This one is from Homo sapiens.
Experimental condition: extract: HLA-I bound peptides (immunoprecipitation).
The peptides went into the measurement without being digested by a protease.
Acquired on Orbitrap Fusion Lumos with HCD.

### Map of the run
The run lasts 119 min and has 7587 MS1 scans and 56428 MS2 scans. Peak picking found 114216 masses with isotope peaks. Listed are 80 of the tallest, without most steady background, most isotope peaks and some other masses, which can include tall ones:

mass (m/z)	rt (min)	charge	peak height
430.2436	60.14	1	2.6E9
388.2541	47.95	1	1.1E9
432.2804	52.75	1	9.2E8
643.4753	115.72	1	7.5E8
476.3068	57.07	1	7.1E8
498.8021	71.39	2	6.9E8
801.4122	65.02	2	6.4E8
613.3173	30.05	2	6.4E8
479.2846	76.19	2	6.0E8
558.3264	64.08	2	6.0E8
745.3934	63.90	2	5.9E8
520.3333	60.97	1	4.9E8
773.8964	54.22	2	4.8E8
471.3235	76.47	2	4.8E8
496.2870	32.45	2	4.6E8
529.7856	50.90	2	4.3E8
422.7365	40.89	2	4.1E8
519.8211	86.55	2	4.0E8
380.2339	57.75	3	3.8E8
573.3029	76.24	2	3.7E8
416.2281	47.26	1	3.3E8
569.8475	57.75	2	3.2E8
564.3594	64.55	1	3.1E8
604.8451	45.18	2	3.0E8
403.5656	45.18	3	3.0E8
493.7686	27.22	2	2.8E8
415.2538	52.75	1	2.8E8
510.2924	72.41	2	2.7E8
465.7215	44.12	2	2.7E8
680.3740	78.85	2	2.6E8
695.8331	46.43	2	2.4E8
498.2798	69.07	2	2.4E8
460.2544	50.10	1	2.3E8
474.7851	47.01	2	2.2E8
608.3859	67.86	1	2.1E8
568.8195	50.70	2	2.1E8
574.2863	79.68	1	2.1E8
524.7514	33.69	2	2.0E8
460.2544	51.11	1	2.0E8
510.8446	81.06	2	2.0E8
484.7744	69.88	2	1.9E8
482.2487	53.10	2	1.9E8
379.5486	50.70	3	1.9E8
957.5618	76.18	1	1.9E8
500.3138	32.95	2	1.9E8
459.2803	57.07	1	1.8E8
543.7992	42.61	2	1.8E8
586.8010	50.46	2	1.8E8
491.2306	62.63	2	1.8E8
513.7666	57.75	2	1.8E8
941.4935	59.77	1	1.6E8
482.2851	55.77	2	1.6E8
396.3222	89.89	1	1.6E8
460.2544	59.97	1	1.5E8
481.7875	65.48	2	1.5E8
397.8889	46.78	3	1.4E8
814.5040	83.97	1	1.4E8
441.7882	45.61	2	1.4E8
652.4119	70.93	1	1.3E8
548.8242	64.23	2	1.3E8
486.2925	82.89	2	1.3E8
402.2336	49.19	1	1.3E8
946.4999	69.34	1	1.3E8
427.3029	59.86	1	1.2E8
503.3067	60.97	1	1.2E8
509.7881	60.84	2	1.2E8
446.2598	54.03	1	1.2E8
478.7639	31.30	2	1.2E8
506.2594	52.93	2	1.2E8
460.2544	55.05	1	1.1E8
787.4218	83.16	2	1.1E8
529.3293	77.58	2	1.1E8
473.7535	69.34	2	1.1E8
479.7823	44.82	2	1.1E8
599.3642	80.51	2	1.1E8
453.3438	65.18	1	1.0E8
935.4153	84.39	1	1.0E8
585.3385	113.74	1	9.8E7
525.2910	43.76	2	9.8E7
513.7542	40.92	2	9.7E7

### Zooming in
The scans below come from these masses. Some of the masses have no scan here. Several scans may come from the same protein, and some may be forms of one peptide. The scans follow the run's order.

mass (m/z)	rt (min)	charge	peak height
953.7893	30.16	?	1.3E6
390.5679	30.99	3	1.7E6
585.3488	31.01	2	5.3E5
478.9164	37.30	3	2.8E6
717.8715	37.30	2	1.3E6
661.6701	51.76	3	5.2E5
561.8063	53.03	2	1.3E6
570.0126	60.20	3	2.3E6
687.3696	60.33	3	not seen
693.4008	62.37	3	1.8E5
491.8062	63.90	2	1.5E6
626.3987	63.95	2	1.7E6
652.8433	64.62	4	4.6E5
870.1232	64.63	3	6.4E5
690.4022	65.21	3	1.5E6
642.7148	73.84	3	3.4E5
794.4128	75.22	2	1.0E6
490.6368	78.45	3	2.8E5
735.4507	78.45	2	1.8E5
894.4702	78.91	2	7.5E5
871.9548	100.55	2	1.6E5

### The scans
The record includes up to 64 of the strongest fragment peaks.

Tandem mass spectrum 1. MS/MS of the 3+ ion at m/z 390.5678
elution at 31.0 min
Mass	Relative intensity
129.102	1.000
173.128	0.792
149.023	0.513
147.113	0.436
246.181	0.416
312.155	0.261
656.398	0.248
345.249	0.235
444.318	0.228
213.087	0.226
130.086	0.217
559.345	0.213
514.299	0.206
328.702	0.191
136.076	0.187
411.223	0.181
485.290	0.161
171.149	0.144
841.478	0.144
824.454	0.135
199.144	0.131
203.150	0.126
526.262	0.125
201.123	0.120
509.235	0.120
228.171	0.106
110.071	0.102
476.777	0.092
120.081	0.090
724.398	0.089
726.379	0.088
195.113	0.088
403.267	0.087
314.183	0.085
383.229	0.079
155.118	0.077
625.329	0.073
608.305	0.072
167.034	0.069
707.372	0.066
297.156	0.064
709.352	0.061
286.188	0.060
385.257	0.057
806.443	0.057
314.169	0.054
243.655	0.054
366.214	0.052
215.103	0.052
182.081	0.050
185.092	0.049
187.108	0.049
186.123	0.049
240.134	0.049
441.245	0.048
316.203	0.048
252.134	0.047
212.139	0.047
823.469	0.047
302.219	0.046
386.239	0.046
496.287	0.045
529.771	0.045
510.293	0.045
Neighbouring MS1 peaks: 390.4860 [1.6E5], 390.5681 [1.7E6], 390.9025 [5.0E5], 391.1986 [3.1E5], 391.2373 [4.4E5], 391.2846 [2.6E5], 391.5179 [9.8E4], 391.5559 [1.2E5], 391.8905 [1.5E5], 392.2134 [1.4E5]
First choice: TVKGQPDVVVK (0.99)
From: Acetyl-CoA acetyltransferase, mitochondrial (ACAT1, P24752)
Identified fragments: y1 at 147.113 | y2 at 246.181 | y3 at 345.249 | y3(2+) at 173.128 | y4 at 444.318 | y5 at 559.345 | y6 at 656.398 | y6(2+) at 328.702 | y8 at 841.478 | y9(2+) at 485.290 | b2 at 201.123 | b4 at 386.239 | b5 at 514.299 | b7 at 726.379 | y1-H2O at 129.102 | y1-NH3 at 130.086 | y2-H2O at 228.171 | y8-H2O at 823.469 | y8-NH3 at 824.454 | y9-NH3(2+) at 476.777 | b5-H2O at 496.287 | b7-NH3 at 709.352 | internal VV-CO at 171.149 | internal PD-CO at 185.092 | internal KG at 186.123 | internal DV-CO at 187.108 | internal VV at 199.144 | internal PD at 213.087 | internal DV at 215.103 | internal PDV at 312.155 | internal DVV at 314.169 | internal KGQ at 314.183 | internal PDVV at 411.223 | internal PDVVV at 510.293

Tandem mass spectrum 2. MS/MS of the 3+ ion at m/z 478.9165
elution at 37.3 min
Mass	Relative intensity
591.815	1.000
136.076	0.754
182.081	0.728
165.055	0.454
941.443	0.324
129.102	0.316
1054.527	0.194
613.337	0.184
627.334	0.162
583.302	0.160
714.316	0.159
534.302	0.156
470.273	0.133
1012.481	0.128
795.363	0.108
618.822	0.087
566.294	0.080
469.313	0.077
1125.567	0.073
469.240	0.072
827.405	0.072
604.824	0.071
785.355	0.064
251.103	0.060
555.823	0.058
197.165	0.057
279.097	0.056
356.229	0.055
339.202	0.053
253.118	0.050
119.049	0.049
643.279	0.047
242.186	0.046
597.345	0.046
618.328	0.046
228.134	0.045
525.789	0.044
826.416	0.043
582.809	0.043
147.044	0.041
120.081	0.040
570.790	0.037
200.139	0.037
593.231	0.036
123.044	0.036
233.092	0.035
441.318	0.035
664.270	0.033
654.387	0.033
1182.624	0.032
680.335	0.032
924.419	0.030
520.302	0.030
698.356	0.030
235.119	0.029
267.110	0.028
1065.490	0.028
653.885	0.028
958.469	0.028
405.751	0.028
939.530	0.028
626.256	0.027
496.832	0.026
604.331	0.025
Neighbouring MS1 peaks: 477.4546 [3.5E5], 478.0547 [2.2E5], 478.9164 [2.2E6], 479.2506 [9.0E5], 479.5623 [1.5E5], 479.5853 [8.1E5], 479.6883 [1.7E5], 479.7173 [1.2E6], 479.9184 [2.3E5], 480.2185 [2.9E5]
First choice: KLNIARNEQDAY (0.99)
From: Acetyl-CoA acetyltransferase, mitochondrial (ACAT1, P24752)
Identified fragments: y1 at 182.081 | y2 at 253.118 | b2 at 242.186 | b3 at 356.229 | b4 at 469.313 | b7(2+) at 405.751 | b8 at 939.530 | b8(2+) at 470.273 | b9(2+) at 534.302 | b10 at 1182.624 | b10(2+) at 591.815 | b11(2+) at 627.334 | b3-NH3 at 339.202 | b9-NH3(2+) at 525.789 | b10-H2O(2+) at 582.809 | b10-NH3(2+) at 583.302 | b11-H2O(2+) at 618.328 | b11-NH3(2+) at 618.822 | a4 at 441.318 | internal LN-CO at 200.139 | internal LN at 228.134 | immonium Y at 136.076
Apparently also in the isolation window: YDNPHEAL/2 at m/z 479.72, with b2 at 279.097 | y4 at 469.240 | y5 at 566.294 | y6 at 680.335 | y7 at 795.363

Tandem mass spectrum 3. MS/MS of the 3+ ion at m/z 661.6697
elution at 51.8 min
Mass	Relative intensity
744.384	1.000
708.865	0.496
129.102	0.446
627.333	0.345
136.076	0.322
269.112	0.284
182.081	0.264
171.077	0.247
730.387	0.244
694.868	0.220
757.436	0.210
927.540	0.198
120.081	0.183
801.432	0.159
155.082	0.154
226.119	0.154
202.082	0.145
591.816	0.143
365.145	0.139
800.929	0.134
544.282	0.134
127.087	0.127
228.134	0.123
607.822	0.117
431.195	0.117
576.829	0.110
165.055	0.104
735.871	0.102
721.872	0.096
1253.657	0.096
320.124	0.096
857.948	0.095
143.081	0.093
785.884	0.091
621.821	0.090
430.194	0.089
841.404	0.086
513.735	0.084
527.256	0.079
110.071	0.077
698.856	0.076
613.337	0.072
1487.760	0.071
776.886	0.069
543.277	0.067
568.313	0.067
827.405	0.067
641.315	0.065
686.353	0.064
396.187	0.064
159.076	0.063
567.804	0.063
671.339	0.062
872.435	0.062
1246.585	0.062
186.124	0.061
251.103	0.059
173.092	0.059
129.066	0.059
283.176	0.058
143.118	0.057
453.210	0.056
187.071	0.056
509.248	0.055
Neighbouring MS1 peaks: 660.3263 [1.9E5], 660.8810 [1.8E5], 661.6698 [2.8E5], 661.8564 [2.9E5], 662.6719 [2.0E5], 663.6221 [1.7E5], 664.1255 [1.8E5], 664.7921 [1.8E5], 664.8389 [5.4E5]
Relative to scan 2, the neutral mass is about 548.26 Da heavier. Shared peaks include scan 2's b10(2+), b11(2+) and y1. Shifted by that mass: that scan's b8 to 1487.760 (b13 here).
First choice: KLNIARNEQDAYAINSY (0.90)
From: Acetyl-CoA acetyltransferase, mitochondrial (ACAT1, P24752)
Identified fragments: y1 at 182.081 | y2 at 269.112 | b10(2+) at 591.816 | b11 at 1253.657 | b11(2+) at 627.333 | b12(2+) at 708.865 | b13 at 1487.760 | b13(2+) at 744.384 | b14(2+) at 800.929 | b15(2+) at 857.948 | y2-H2O at 251.103 | y3-H2O at 365.145 | b13-NH3(2+) at 735.871 | immonium Y at 136.076 | b14(2+) M+1 at 801.432

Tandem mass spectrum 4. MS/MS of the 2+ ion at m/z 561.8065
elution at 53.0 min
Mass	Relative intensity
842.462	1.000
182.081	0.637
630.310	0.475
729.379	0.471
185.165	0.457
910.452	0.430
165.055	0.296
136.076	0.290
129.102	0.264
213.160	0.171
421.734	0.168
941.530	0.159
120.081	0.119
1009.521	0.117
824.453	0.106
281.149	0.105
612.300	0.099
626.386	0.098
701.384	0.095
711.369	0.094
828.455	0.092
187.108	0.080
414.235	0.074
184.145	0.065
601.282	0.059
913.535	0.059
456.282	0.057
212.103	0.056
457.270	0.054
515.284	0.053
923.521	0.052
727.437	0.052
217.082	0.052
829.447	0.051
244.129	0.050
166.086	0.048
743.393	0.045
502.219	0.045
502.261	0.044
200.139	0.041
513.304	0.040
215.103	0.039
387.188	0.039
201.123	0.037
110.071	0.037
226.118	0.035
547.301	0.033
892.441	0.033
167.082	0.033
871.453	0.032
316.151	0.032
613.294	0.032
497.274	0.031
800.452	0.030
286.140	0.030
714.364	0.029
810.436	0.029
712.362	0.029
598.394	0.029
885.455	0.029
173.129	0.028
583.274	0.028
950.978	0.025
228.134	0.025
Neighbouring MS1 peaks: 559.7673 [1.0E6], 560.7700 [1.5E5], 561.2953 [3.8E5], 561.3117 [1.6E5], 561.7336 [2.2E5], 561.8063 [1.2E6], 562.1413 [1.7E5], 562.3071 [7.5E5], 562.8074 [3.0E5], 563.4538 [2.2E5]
First choice: IVKDGLTDVY (0.99)
From: Acetyl-CoA acetyltransferase, mitochondrial (ACAT1, P24752)
Identified fragments: y1 at 182.081 | y2 at 281.149 | y8 at 910.452 | y9 at 1009.521 | b2 at 213.160 | b4 at 456.282 | b5 at 513.304 | b6 at 626.386 | b7 at 727.437 | b8 at 842.462 | b8(2+) at 421.734 | b9 at 941.530 | y8-H2O at 892.441 | b8-H2O at 824.453 | b9-H2O at 923.521 | a2 at 185.165 | a6 at 598.394 | a9 at 913.535 | internal DV-CO at 187.108 | internal DV at 215.103 | internal TD at 217.082 | internal KD at 244.129 | internal DGL at 286.140 | internal TDV at 316.151 | internal DGLT at 387.188 | internal KDGL at 414.235 | immonium Y at 136.076

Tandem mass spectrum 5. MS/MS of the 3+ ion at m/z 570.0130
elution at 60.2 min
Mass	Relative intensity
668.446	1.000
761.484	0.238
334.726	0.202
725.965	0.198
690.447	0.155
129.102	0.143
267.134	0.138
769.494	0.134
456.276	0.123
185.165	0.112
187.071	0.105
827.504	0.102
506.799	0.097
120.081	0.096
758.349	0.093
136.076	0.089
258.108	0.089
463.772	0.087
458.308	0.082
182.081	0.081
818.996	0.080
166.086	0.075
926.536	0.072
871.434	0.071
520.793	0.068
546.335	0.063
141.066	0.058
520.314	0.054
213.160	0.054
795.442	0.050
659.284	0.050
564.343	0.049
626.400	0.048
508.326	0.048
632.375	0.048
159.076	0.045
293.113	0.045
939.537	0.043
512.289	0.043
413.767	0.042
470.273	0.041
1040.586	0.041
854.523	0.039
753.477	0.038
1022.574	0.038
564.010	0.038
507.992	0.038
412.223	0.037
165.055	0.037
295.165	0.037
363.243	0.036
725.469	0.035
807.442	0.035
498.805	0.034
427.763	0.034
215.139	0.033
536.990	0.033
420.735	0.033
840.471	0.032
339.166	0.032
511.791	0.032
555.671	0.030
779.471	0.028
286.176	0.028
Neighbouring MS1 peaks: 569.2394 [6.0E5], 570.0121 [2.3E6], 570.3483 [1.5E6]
First choice: ADAAKRLNVTPLARIV (0.99)
From: Acetyl-CoA acetyltransferase, mitochondrial (ACAT1, P24752)
Identified fragments: y4 at 458.308 | y6 at 668.446 | y6(2+) at 334.726 | y7 at 769.494 | y11(2+) at 626.400 | y12(2+) at 690.447 | y13(2+) at 725.965 | y14(2+) at 761.484 | y14(3+) at 507.992 | y15(2+) at 818.996 | y15(3+) at 546.335 | b2 at 187.071 | b3 at 258.108 | b8 at 840.471 | b8(2+) at 420.735 | b9 at 939.537 | b9(2+) at 470.273 | b10 at 1040.586 | b10(2+) at 520.793 | y2-H2O at 213.160 | b8-NH3(2+) at 412.223 | b10-H2O at 1022.574 | b10-H2O(2+) at 511.791 | a2 at 159.076 | prec-H2O(3+) at 564.010 | prec-NH3(3+) at 564.343 | y14(3+) M+1 at 508.326

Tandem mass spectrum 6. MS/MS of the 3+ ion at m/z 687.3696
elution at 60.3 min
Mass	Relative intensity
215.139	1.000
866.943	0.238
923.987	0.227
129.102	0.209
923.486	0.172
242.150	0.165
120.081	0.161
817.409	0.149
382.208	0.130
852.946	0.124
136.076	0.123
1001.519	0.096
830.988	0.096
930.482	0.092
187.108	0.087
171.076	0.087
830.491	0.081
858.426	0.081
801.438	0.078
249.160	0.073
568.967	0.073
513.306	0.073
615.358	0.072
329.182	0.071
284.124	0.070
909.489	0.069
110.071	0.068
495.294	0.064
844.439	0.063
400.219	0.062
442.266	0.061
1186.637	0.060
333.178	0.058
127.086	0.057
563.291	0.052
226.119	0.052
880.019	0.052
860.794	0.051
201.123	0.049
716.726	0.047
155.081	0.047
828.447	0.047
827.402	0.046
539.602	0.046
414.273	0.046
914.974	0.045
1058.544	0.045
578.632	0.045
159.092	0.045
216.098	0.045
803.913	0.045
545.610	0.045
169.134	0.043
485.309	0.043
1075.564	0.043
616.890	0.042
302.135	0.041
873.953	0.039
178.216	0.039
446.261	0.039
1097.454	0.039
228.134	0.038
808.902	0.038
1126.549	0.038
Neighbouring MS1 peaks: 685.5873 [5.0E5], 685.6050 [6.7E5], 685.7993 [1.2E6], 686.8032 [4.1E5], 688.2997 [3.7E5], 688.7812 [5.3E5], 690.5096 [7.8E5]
First choice: TRSKAAWEAGKFGNEVIPV (0.99)
From: Acetyl-CoA acetyltransferase, mitochondrial (ACAT1, P24752)
Identified fragments: y2 at 215.139 | b6 at 615.358 | b7 at 801.438 | b8 at 930.482 | b9 at 1001.519 | b10 at 1058.544 | b11 at 1186.637 | b15(2+) at 817.409 | b16(2+) at 866.943 | b17(2+) at 923.486 | b15-NH3(2+) at 808.902 | b16-NH3(2+) at 858.426 | b17-NH3(2+) at 914.974 | immonium F at 120.081 | immonium W at 159.092 | b17(2+) M+1 at 923.987

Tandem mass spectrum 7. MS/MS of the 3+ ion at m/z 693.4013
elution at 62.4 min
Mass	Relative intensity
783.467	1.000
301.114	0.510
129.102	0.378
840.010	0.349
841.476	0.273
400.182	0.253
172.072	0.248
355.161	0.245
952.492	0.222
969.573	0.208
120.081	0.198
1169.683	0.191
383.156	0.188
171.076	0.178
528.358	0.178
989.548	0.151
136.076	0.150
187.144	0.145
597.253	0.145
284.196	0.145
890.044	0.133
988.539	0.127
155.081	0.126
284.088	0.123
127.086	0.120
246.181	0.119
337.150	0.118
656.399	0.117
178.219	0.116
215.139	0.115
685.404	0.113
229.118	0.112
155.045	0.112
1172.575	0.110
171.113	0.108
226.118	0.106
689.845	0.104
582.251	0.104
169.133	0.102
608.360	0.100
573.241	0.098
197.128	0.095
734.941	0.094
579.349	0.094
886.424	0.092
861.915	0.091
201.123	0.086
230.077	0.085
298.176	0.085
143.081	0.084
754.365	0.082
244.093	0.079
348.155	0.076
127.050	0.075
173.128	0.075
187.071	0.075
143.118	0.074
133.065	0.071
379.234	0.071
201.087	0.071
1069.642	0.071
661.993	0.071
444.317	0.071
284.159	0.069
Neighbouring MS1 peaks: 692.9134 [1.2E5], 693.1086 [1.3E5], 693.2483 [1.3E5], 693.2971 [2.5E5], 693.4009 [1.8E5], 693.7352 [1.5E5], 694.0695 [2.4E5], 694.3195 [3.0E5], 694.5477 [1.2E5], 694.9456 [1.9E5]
Compared with scan 1, this peptide measures about 908.50 Da heavier. Recurring here: scan 1's y2, y3(2+), y4, y6 and y8.
First choice: GNEVIPVTVTVKGQPDVVVK (0.99)
From: Acetyl-CoA acetyltransferase, mitochondrial (ACAT1, P24752)
Identified fragments: y2 at 246.181 | y3(2+) at 173.128 | y4 at 444.317 | y6 at 656.399 | y8 at 841.476 | y9 at 969.573 | y11 at 1169.683 | y13(2+) at 685.404 | y14(2+) at 734.941 | y15(2+) at 783.467 | y16(2+) at 840.010 | b2 at 172.072 | b3 at 301.114 | b4 at 400.182 | y1-H2O at 129.102 | b2-NH3 at 155.045 | b3-NH3 at 284.088 | b4-NH3 at 383.156 | internal PV-CO at 169.133 | internal PV at 197.128 | internal VT at 201.123 | internal QP at 226.118 | internal EV at 229.118 | internal NE at 244.093 | internal PVT at 298.176

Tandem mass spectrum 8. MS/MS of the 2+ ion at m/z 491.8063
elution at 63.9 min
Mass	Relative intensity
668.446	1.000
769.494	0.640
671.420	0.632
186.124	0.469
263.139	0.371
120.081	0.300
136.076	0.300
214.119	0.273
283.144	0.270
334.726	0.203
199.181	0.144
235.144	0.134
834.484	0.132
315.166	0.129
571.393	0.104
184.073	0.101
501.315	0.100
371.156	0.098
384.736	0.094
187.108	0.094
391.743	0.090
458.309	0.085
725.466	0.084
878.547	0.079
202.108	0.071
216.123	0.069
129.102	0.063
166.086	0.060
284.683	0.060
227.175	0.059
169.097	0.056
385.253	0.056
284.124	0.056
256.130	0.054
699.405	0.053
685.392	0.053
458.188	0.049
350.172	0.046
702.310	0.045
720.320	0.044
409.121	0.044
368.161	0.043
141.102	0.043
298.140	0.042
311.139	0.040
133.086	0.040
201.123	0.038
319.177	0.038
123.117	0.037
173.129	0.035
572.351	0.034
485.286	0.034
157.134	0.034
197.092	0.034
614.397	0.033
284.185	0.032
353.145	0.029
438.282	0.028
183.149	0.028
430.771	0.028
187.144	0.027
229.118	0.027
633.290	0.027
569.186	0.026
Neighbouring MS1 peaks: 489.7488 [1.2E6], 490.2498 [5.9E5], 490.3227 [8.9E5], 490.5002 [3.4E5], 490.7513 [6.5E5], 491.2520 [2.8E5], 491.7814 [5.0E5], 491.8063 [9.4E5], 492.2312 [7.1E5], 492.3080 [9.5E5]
Against scan 5, this peptide measures about 725.42 Da lighter. The peaks in common include that scan's y4, y6, y6(2+) and y7. Shifted by that mass: scan 5's b9 to 214.119 (b2 here), b10 to 315.166 (b3 here).
First choice: NVTPLARIV (0.99)
From: Acetyl-CoA acetyltransferase, mitochondrial (ACAT1, P24752)
Identified fragments: y4 at 458.309 | y5 at 571.393 | y6 at 668.446 | y6(2+) at 334.726 | y7 at 769.494 | y7(2+) at 385.253 | b2 at 214.119 | b3 at 315.166 | b2-NH3 at 197.092 | b3-NH3 at 298.140 | a2 at 186.124 | internal PLAR at 438.282
Apparently also in the isolation window: FYGIIRNV/2 at m/z 491.28, with b2 at 311.139 | b3 at 368.161 | y4 at 501.315 | y5 at 614.397 | y6 at 671.420 | y7 at 834.484

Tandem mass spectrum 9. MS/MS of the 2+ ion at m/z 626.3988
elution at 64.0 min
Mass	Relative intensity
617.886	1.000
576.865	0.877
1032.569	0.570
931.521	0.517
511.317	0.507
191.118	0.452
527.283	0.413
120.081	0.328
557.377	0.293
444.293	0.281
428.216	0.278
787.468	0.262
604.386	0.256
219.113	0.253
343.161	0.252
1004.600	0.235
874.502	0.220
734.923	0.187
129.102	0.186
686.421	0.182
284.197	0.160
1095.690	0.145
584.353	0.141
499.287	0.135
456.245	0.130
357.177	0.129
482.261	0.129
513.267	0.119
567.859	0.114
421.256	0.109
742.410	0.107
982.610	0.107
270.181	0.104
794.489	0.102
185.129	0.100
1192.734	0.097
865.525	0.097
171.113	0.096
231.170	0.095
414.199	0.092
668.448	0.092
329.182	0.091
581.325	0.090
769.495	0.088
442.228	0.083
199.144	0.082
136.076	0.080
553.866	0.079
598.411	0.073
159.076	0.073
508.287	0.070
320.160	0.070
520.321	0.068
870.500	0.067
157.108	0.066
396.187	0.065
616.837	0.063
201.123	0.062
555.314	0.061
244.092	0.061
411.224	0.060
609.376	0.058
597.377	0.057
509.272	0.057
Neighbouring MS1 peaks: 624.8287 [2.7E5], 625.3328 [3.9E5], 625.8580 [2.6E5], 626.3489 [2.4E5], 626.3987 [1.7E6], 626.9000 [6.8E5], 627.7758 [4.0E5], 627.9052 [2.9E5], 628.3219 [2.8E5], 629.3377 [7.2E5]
Compared with scan 8, the neutral mass is about 269.19 Da heavier. The peaks in common include scan 8's y6 and y7. Moved by the same mass: that scan's b3 to 584.353 (b5 here).
First choice: RLNVTPLARIV (0.99)
From: Acetyl-CoA acetyltransferase, mitochondrial (ACAT1, P24752)
Identified fragments: y2 at 231.170 | y6 at 668.448 | y7 at 769.495 | y9 at 982.610 | y10 at 1095.690 | b5 at 584.353 | b7 at 794.489 | b8 at 865.525 | b9(2+) at 511.317 | b10(2+) at 567.859 | b9-NH3 at 1004.600 | prec-NH3(2+) at 617.886

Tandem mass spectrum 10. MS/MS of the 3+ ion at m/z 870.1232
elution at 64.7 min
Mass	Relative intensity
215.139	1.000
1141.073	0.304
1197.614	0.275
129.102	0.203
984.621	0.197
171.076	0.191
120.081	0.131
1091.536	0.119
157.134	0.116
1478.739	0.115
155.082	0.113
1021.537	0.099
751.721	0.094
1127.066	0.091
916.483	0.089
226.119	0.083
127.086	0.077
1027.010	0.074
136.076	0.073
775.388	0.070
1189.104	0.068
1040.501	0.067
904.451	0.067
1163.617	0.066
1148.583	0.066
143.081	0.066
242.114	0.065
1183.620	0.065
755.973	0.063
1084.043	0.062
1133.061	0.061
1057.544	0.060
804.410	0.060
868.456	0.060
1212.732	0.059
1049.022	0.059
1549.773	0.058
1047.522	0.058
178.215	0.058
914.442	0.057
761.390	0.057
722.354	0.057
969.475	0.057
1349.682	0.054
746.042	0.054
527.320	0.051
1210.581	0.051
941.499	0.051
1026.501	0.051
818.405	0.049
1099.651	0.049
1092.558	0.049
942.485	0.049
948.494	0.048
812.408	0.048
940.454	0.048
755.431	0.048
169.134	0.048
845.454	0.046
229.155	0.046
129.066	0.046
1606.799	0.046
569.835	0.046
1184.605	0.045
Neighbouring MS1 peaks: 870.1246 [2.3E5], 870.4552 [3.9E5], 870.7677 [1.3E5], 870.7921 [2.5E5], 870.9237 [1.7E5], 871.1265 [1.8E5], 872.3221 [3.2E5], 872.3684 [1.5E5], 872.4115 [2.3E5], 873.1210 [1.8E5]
Relative to scan 6, the neutral mass is about 548.26 Da heavier. Shared peaks include scan 6's y2. Moved by the same mass: that scan's b6 to 1163.617 (b11 here), b7 to 1349.682 (b12 here), b8 to 1478.739 (b13 here), b9 to 1549.773 (b14 here), b10 to 1606.799 (b15 here).
First choice: AINSYTRSKAAWEAGKFGNEVIPV (0.99)
From: Acetyl-CoA acetyltransferase, mitochondrial (ACAT1, P24752)
Identified fragments: y2 at 215.139 | b9 at 1021.537 | b11 at 1163.617 | b12 at 1349.682 | b13 at 1478.739 | b14 at 1549.773 | b14(2+) at 775.388 | b15 at 1606.799 | b19(2+) at 1027.010 | b20(2+) at 1091.536 | b21(2+) at 1141.073 | b22(2+) at 1197.614 | b22-NH3(2+) at 1189.104 | a2 at 157.134 | internal AG at 129.066 | internal AA at 143.081 | immonium F at 120.081 | immonium Y at 136.076

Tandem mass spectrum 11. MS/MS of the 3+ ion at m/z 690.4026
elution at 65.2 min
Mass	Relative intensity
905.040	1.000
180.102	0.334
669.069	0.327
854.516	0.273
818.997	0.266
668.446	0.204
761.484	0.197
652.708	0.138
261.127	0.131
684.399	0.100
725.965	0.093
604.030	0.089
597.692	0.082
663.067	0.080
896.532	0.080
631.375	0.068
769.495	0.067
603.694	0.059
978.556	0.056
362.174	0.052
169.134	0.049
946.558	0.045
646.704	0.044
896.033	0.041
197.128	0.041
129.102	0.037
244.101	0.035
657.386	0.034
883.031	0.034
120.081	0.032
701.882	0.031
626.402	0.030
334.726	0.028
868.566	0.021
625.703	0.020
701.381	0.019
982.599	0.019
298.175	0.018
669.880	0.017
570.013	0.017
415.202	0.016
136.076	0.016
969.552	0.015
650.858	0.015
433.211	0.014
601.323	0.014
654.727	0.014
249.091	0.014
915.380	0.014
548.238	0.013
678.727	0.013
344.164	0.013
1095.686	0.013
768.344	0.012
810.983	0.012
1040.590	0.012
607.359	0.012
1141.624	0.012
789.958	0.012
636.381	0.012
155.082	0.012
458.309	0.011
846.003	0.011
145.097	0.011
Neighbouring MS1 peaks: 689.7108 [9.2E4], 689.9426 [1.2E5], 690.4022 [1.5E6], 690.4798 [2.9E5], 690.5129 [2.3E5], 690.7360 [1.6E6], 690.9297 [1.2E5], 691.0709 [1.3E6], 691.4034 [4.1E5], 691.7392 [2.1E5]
Compared with scan 5, this peptide measures about 361.17 Da heavier. The peaks in common include scan 5's y4, y6, y6(2+), y7, y11(2+), y13(2+), y14(2+) and y15(2+). Moved by the same mass, divided by the ion's charge: scan 5's b2 to 548.238 (b5 here), b8(2+) to 601.323 (b11(2+) here), b9(2+) to 650.858 (b12(2+) here), b10(2+) to 701.381 (b13(2+) here).
First choice: LM[+15.9949]TADAAKRLNVTPLARIV (0.99)
From: Acetyl-CoA acetyltransferase, mitochondrial (ACAT1, P24752)
Identified fragments: y4 at 458.309 | y6 at 668.446 | y6(2+) at 334.726 | y7 at 769.495 | y8 at 868.566 | y9 at 982.599 | y10 at 1095.686 | y11(2+) at 626.402 | y13(2+) at 725.965 | y14(2+) at 761.484 | y15(2+) at 818.997 | y16(2+) at 854.516 | y16(3+) at 570.013 | y17(2+) at 905.040 | y17(3+) at 603.694 | y18(2+) at 978.556 | y18(3+) at 652.708 | b2 at 261.127 | b3 at 362.174 | b4 at 433.211 | b5 at 548.238 | b11(2+) at 601.323 | b12(2+) at 650.858 | b13(2+) at 701.381 | y16-NH3(2+) at 846.003 | y17-H2O(2+) at 896.033 | y17-NH3(2+) at 896.532 | y18-CH4SO(2+) at 946.558 | y18-H2O(2+) at 969.552 | b2-CH4SO at 197.128 | b3-CH4SO at 298.175 | b3-H2O at 344.164 | b4-H2O at 415.202 | prec-CH4SO(3+) at 669.069 | prec-H2O(3+) at 684.399 | internal M[+15.9949]T at 249.091 | y17(3+) M+1 at 604.030 | b13(2+) M+1 at 701.882

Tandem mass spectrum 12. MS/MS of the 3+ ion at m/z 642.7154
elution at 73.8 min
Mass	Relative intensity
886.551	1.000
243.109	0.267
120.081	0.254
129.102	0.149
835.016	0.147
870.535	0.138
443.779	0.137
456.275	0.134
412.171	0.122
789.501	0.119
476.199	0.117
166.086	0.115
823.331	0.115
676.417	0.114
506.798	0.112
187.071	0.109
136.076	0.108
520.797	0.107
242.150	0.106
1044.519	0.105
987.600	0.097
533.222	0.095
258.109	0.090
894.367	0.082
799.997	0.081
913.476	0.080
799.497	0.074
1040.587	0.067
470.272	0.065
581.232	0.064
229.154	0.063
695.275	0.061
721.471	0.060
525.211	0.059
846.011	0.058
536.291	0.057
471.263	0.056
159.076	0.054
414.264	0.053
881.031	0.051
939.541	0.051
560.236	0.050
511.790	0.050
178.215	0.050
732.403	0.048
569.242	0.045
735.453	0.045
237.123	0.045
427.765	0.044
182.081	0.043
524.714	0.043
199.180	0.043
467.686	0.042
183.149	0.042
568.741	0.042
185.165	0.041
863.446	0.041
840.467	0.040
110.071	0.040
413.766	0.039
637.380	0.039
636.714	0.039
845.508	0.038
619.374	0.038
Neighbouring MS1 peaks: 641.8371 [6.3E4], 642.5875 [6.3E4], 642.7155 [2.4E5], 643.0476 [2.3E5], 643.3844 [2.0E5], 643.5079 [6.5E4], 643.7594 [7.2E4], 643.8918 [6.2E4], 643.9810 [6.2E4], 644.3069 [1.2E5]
Relative to scan 5, the neutral mass is about 218.11 Da heavier. The peaks in common include scan 5's b2, b3, b8, b9, b9(2+), b10 and b10(2+). Shifted by that mass, divided by the ion's charge: that scan's y4 to 676.417 (y6 here), y6 to 886.551 (y8 here), y6(2+) to 443.779 (y8(2+) here), y7 to 987.600 (y9 here), y11(2+) to 735.453 (y13(2+) here).
First choice: ADAAKRLNVTPLARIVAF (0.99)
From: Acetyl-CoA acetyltransferase, mitochondrial (ACAT1, P24752)
Identified fragments: y1 at 166.086 | y2 at 237.123 | y6 at 676.417 | y7 at 789.501 | y8 at 886.551 | y8(2+) at 443.779 | y9 at 987.600 | y13(2+) at 735.453 | y14(2+) at 799.497 | y15(2+) at 835.016 | y16(2+) at 870.535 | b2 at 187.071 | b3 at 258.109 | b8 at 840.467 | b9 at 939.541 | b9(2+) at 470.272 | b10 at 1040.587 | b10(2+) at 520.797 | b16(2+) at 845.508 | b17(2+) at 881.031 | b10-H2O(2+) at 511.790 | a2 at 159.076 | prec-H2O(3+) at 636.714 | immonium F at 120.081 | y14(2+) M+1 at 799.997 | b16(2+) M+1 at 846.011

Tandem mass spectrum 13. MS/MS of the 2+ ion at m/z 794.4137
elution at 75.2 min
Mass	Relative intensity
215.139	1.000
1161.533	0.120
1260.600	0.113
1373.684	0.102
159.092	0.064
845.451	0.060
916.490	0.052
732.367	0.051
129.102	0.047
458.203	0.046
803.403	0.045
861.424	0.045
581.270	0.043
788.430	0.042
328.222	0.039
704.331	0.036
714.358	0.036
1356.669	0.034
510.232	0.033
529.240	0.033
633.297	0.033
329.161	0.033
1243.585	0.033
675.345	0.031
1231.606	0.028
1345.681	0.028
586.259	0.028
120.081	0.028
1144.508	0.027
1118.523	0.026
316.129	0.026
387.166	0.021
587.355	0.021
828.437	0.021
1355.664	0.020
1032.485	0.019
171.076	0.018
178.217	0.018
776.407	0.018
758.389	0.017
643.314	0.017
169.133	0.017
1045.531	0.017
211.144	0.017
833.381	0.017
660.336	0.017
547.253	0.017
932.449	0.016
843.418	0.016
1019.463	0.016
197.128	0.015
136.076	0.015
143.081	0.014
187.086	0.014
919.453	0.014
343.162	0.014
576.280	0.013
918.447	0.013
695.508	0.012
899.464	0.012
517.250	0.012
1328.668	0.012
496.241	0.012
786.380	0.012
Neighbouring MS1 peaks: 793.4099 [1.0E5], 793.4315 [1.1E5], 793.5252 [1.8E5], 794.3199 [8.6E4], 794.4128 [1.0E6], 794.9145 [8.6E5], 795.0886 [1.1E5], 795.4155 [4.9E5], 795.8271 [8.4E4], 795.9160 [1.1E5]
Compared with scan 6, this peptide measures about 472.27 Da lighter. Recurring here: scan 6's y2. Shifted by that mass: scan 6's b6 to 143.081 (b2 here), b7 to 329.161 (b3 here), b8 to 458.203 (b4 here), b9 to 529.240 (b5 here), b10 to 586.259 (b6 here).
First choice: AAWEAGKFGNEVIPV (0.99)
From: Acetyl-CoA acetyltransferase, mitochondrial (ACAT1, P24752)
Identified fragments: y2 at 215.139 | y3 at 328.222 | b2 at 143.081 | b3 at 329.161 | b4 at 458.203 | b5 at 529.240 | b6 at 586.259 | b7 at 714.358 | b8 at 861.424 | b9 at 918.447 | b10 at 1032.485 | b11 at 1161.533 | b11(2+) at 581.270 | b12 at 1260.600 | b13 at 1373.684 | y2-H2O at 197.128 | b8-H2O at 843.418 | b11-NH3 at 1144.508 | b12-NH3 at 1243.585 | b13-H2O at 1355.664 | b13-NH3 at 1356.669 | a13 at 1345.681 | internal IP at 211.144 | internal WE at 316.129 | internal NEV at 343.162 | internal AWE at 387.166 | immonium F at 120.081 | immonium W at 159.092 | b9 M+1 at 919.453

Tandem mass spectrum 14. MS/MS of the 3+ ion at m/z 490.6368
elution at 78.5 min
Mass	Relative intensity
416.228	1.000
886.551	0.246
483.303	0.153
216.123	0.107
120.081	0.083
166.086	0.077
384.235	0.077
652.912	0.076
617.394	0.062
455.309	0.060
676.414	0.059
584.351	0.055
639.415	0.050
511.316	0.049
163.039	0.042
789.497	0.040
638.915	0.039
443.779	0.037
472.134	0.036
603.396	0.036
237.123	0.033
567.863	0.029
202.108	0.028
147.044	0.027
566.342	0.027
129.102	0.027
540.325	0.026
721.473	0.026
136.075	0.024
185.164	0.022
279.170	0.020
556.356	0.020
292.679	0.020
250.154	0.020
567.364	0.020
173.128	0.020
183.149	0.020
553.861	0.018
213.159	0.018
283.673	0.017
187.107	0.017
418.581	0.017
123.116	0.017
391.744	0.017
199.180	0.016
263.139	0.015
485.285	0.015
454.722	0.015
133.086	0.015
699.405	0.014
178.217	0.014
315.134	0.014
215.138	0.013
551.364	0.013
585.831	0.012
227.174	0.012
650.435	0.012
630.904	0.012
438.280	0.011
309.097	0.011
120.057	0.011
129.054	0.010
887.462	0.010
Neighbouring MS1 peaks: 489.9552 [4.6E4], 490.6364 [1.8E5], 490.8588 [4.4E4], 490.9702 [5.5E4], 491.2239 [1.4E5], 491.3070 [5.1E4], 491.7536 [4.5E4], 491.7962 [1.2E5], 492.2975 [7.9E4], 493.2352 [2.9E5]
Compared with scan 9, the neutral mass is about 218.11 Da heavier. The peaks in common include that scan's b5, b9(2+) and b10(2+). Moved by the same mass: scan 9's y6 to 886.551 (y8 here).
First choice: RLNVTPLARIVAF (0.99)
From: Acetyl-CoA acetyltransferase, mitochondrial (ACAT1, P24752)
Identified fragments: y1 at 166.086 | y2 at 237.123 | y6 at 676.414 | y7 at 789.497 | y8 at 886.551 | y8(2+) at 443.779 | b3 at 384.235 | b4 at 483.303 | b5 at 584.351 | b5(2+) at 292.679 | b9(2+) at 511.316 | b10(2+) at 567.863 | b11(2+) at 617.394 | b12(2+) at 652.912 | b5-H2O at 566.342 | b5-H2O(2+) at 283.673 | a4 at 455.309 | a5 at 556.356 | internal PLAR at 438.280 | internal PLARI at 551.364 | internal PLARIV at 650.435 | immonium F at 120.081

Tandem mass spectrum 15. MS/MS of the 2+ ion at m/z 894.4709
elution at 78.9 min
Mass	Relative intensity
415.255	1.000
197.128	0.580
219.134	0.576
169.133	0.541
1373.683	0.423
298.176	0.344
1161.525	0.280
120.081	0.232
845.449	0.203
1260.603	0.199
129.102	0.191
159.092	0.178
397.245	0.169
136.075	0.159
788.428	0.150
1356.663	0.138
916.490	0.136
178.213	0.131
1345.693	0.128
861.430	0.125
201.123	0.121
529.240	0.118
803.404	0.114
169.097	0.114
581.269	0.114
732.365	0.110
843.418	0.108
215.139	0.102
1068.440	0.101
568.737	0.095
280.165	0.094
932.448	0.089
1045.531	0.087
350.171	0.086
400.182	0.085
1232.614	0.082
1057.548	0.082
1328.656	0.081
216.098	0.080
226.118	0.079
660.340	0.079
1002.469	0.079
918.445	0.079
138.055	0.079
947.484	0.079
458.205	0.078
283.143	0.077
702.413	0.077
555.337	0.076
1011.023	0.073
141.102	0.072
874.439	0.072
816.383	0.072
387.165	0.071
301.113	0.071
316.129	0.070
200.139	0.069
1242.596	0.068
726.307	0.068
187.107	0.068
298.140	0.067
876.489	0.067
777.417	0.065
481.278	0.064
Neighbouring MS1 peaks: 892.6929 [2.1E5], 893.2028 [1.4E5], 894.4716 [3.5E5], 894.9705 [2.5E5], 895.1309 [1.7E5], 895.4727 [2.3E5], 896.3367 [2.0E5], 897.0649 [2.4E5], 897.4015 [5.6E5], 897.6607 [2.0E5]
Against scan 13, this peptide measures about 200.11 Da heavier. Shared peaks include that scan's b4, b5, b8, b9, b11, b11(2+), b12 and b13. Shifted by that mass: that scan's y2 to 415.255 (y4 here).
First choice: AAWEAGKFGNEVIPVTV (0.99)
From: Acetyl-CoA acetyltransferase, mitochondrial (ACAT1, P24752)
Identified fragments: y2 at 219.134 | y4 at 415.255 | b4 at 458.205 | b5 at 529.240 | b8 at 861.430 | b9 at 918.445 | b11 at 1161.525 | b11(2+) at 581.269 | b12 at 1260.603 | b13 at 1373.683 | y2-H2O at 201.123 | y4-H2O at 397.245 | y10-NH3 at 1057.548 | b8-H2O at 843.418 | b12-H2O at 1242.596 | b13-NH3 at 1356.663 | a12 at 1232.614 | a13 at 1345.693 | internal PV-CO at 169.133 | internal PV at 197.128 | internal PVT-H2O at 280.165 | internal PVT at 298.176 | internal GNE at 301.113 | internal WE at 316.129 | internal AWE at 387.165 | internal GNEV at 400.182 | immonium F at 120.081 | immonium W at 159.092

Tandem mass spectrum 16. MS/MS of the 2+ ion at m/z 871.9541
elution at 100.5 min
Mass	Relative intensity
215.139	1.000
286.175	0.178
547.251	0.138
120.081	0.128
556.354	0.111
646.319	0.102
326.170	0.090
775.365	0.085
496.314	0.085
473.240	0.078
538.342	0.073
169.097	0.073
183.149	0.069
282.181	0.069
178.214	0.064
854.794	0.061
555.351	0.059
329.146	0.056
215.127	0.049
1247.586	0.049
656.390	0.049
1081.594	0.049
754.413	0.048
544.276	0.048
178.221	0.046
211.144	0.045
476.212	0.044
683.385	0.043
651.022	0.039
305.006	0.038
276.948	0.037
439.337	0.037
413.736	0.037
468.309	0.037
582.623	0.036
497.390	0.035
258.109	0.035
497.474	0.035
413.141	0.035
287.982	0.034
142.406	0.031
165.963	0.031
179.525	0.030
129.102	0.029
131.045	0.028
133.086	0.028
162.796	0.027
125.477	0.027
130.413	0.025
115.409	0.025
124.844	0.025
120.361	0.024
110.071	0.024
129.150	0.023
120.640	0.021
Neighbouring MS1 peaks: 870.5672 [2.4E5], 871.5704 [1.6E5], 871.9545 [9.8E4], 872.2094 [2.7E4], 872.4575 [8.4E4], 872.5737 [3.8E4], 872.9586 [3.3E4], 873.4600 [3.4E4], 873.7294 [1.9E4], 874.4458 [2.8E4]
First choice: AFADAAVEPIDFPIAPV (0.90)
From: Acetyl-CoA acetyltransferase, mitochondrial (ACAT1, P24752)
Identified fragments: y2 at 215.139 | y3 at 286.175 | y5 at 496.314 | b5 at 476.212 | b6 at 547.251 | b7 at 646.319 | b8 at 775.365 | b12 at 1247.586 | internal AP at 169.097 | internal PI-CO at 183.149 | internal PI at 211.144 | internal ADA at 258.109 | internal PIA at 282.181 | internal VEP at 326.170 | internal ADAA at 329.146 | internal PIDF at 473.240 | immonium F at 120.081

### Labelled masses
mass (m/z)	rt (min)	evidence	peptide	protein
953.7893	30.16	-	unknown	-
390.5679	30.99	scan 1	TVKGQPDVVVK	ACAT1
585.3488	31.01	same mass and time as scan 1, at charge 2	TVKGQPDVVVK	ACAT1
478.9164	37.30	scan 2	KLNIARNEQDAY	ACAT1
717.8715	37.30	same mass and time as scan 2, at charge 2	KLNIARNEQDAY	ACAT1
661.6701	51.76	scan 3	KLNIARNEQDAYAINSY	ACAT1
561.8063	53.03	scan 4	IVKDGLTDVY	ACAT1
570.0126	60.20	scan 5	ADAAKRLNVTPLARIV	ACAT1
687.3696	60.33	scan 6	TRSKAAWEAGKFGNEVIPV	ACAT1
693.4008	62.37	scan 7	GNEVIPVTVTVKGQPDVVVK	ACAT1
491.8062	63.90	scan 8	NVTPLARIV	ACAT1
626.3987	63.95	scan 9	RLNVTPLARIV	ACAT1
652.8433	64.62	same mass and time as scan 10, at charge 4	AINSYTRSKAAWEAGKFGNEVIPV	ACAT1
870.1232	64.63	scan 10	AINSYTRSKAAWEAGKFGNEVIPV	ACAT1
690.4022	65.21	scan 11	LM[+15.9949]TADAAKRLNVTPLARIV	ACAT1
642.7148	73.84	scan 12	ADAAKRLNVTPLARIVAF	ACAT1
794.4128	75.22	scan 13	AAWEAGKFGNEVIPV	ACAT1
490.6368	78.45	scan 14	RLNVTPLARIVAF	ACAT1
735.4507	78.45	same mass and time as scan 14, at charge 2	RLNVTPLARIVAF	ACAT1
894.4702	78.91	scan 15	AAWEAGKFGNEVIPVTV	ACAT1
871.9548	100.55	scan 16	AFADAAVEPIDFPIAPV	ACAT1

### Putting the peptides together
- Scans 1, 2, 3, 4, 5, 6, 7, 8, 9, 10, 11, 12, 13, 14, 15 and 16: 16 peptides of Acetyl-CoA acetyltransferase, mitochondrial (ACAT1, P24752). These scans cover residues 179-188, 203-251 and 295-330 of its 427 residues.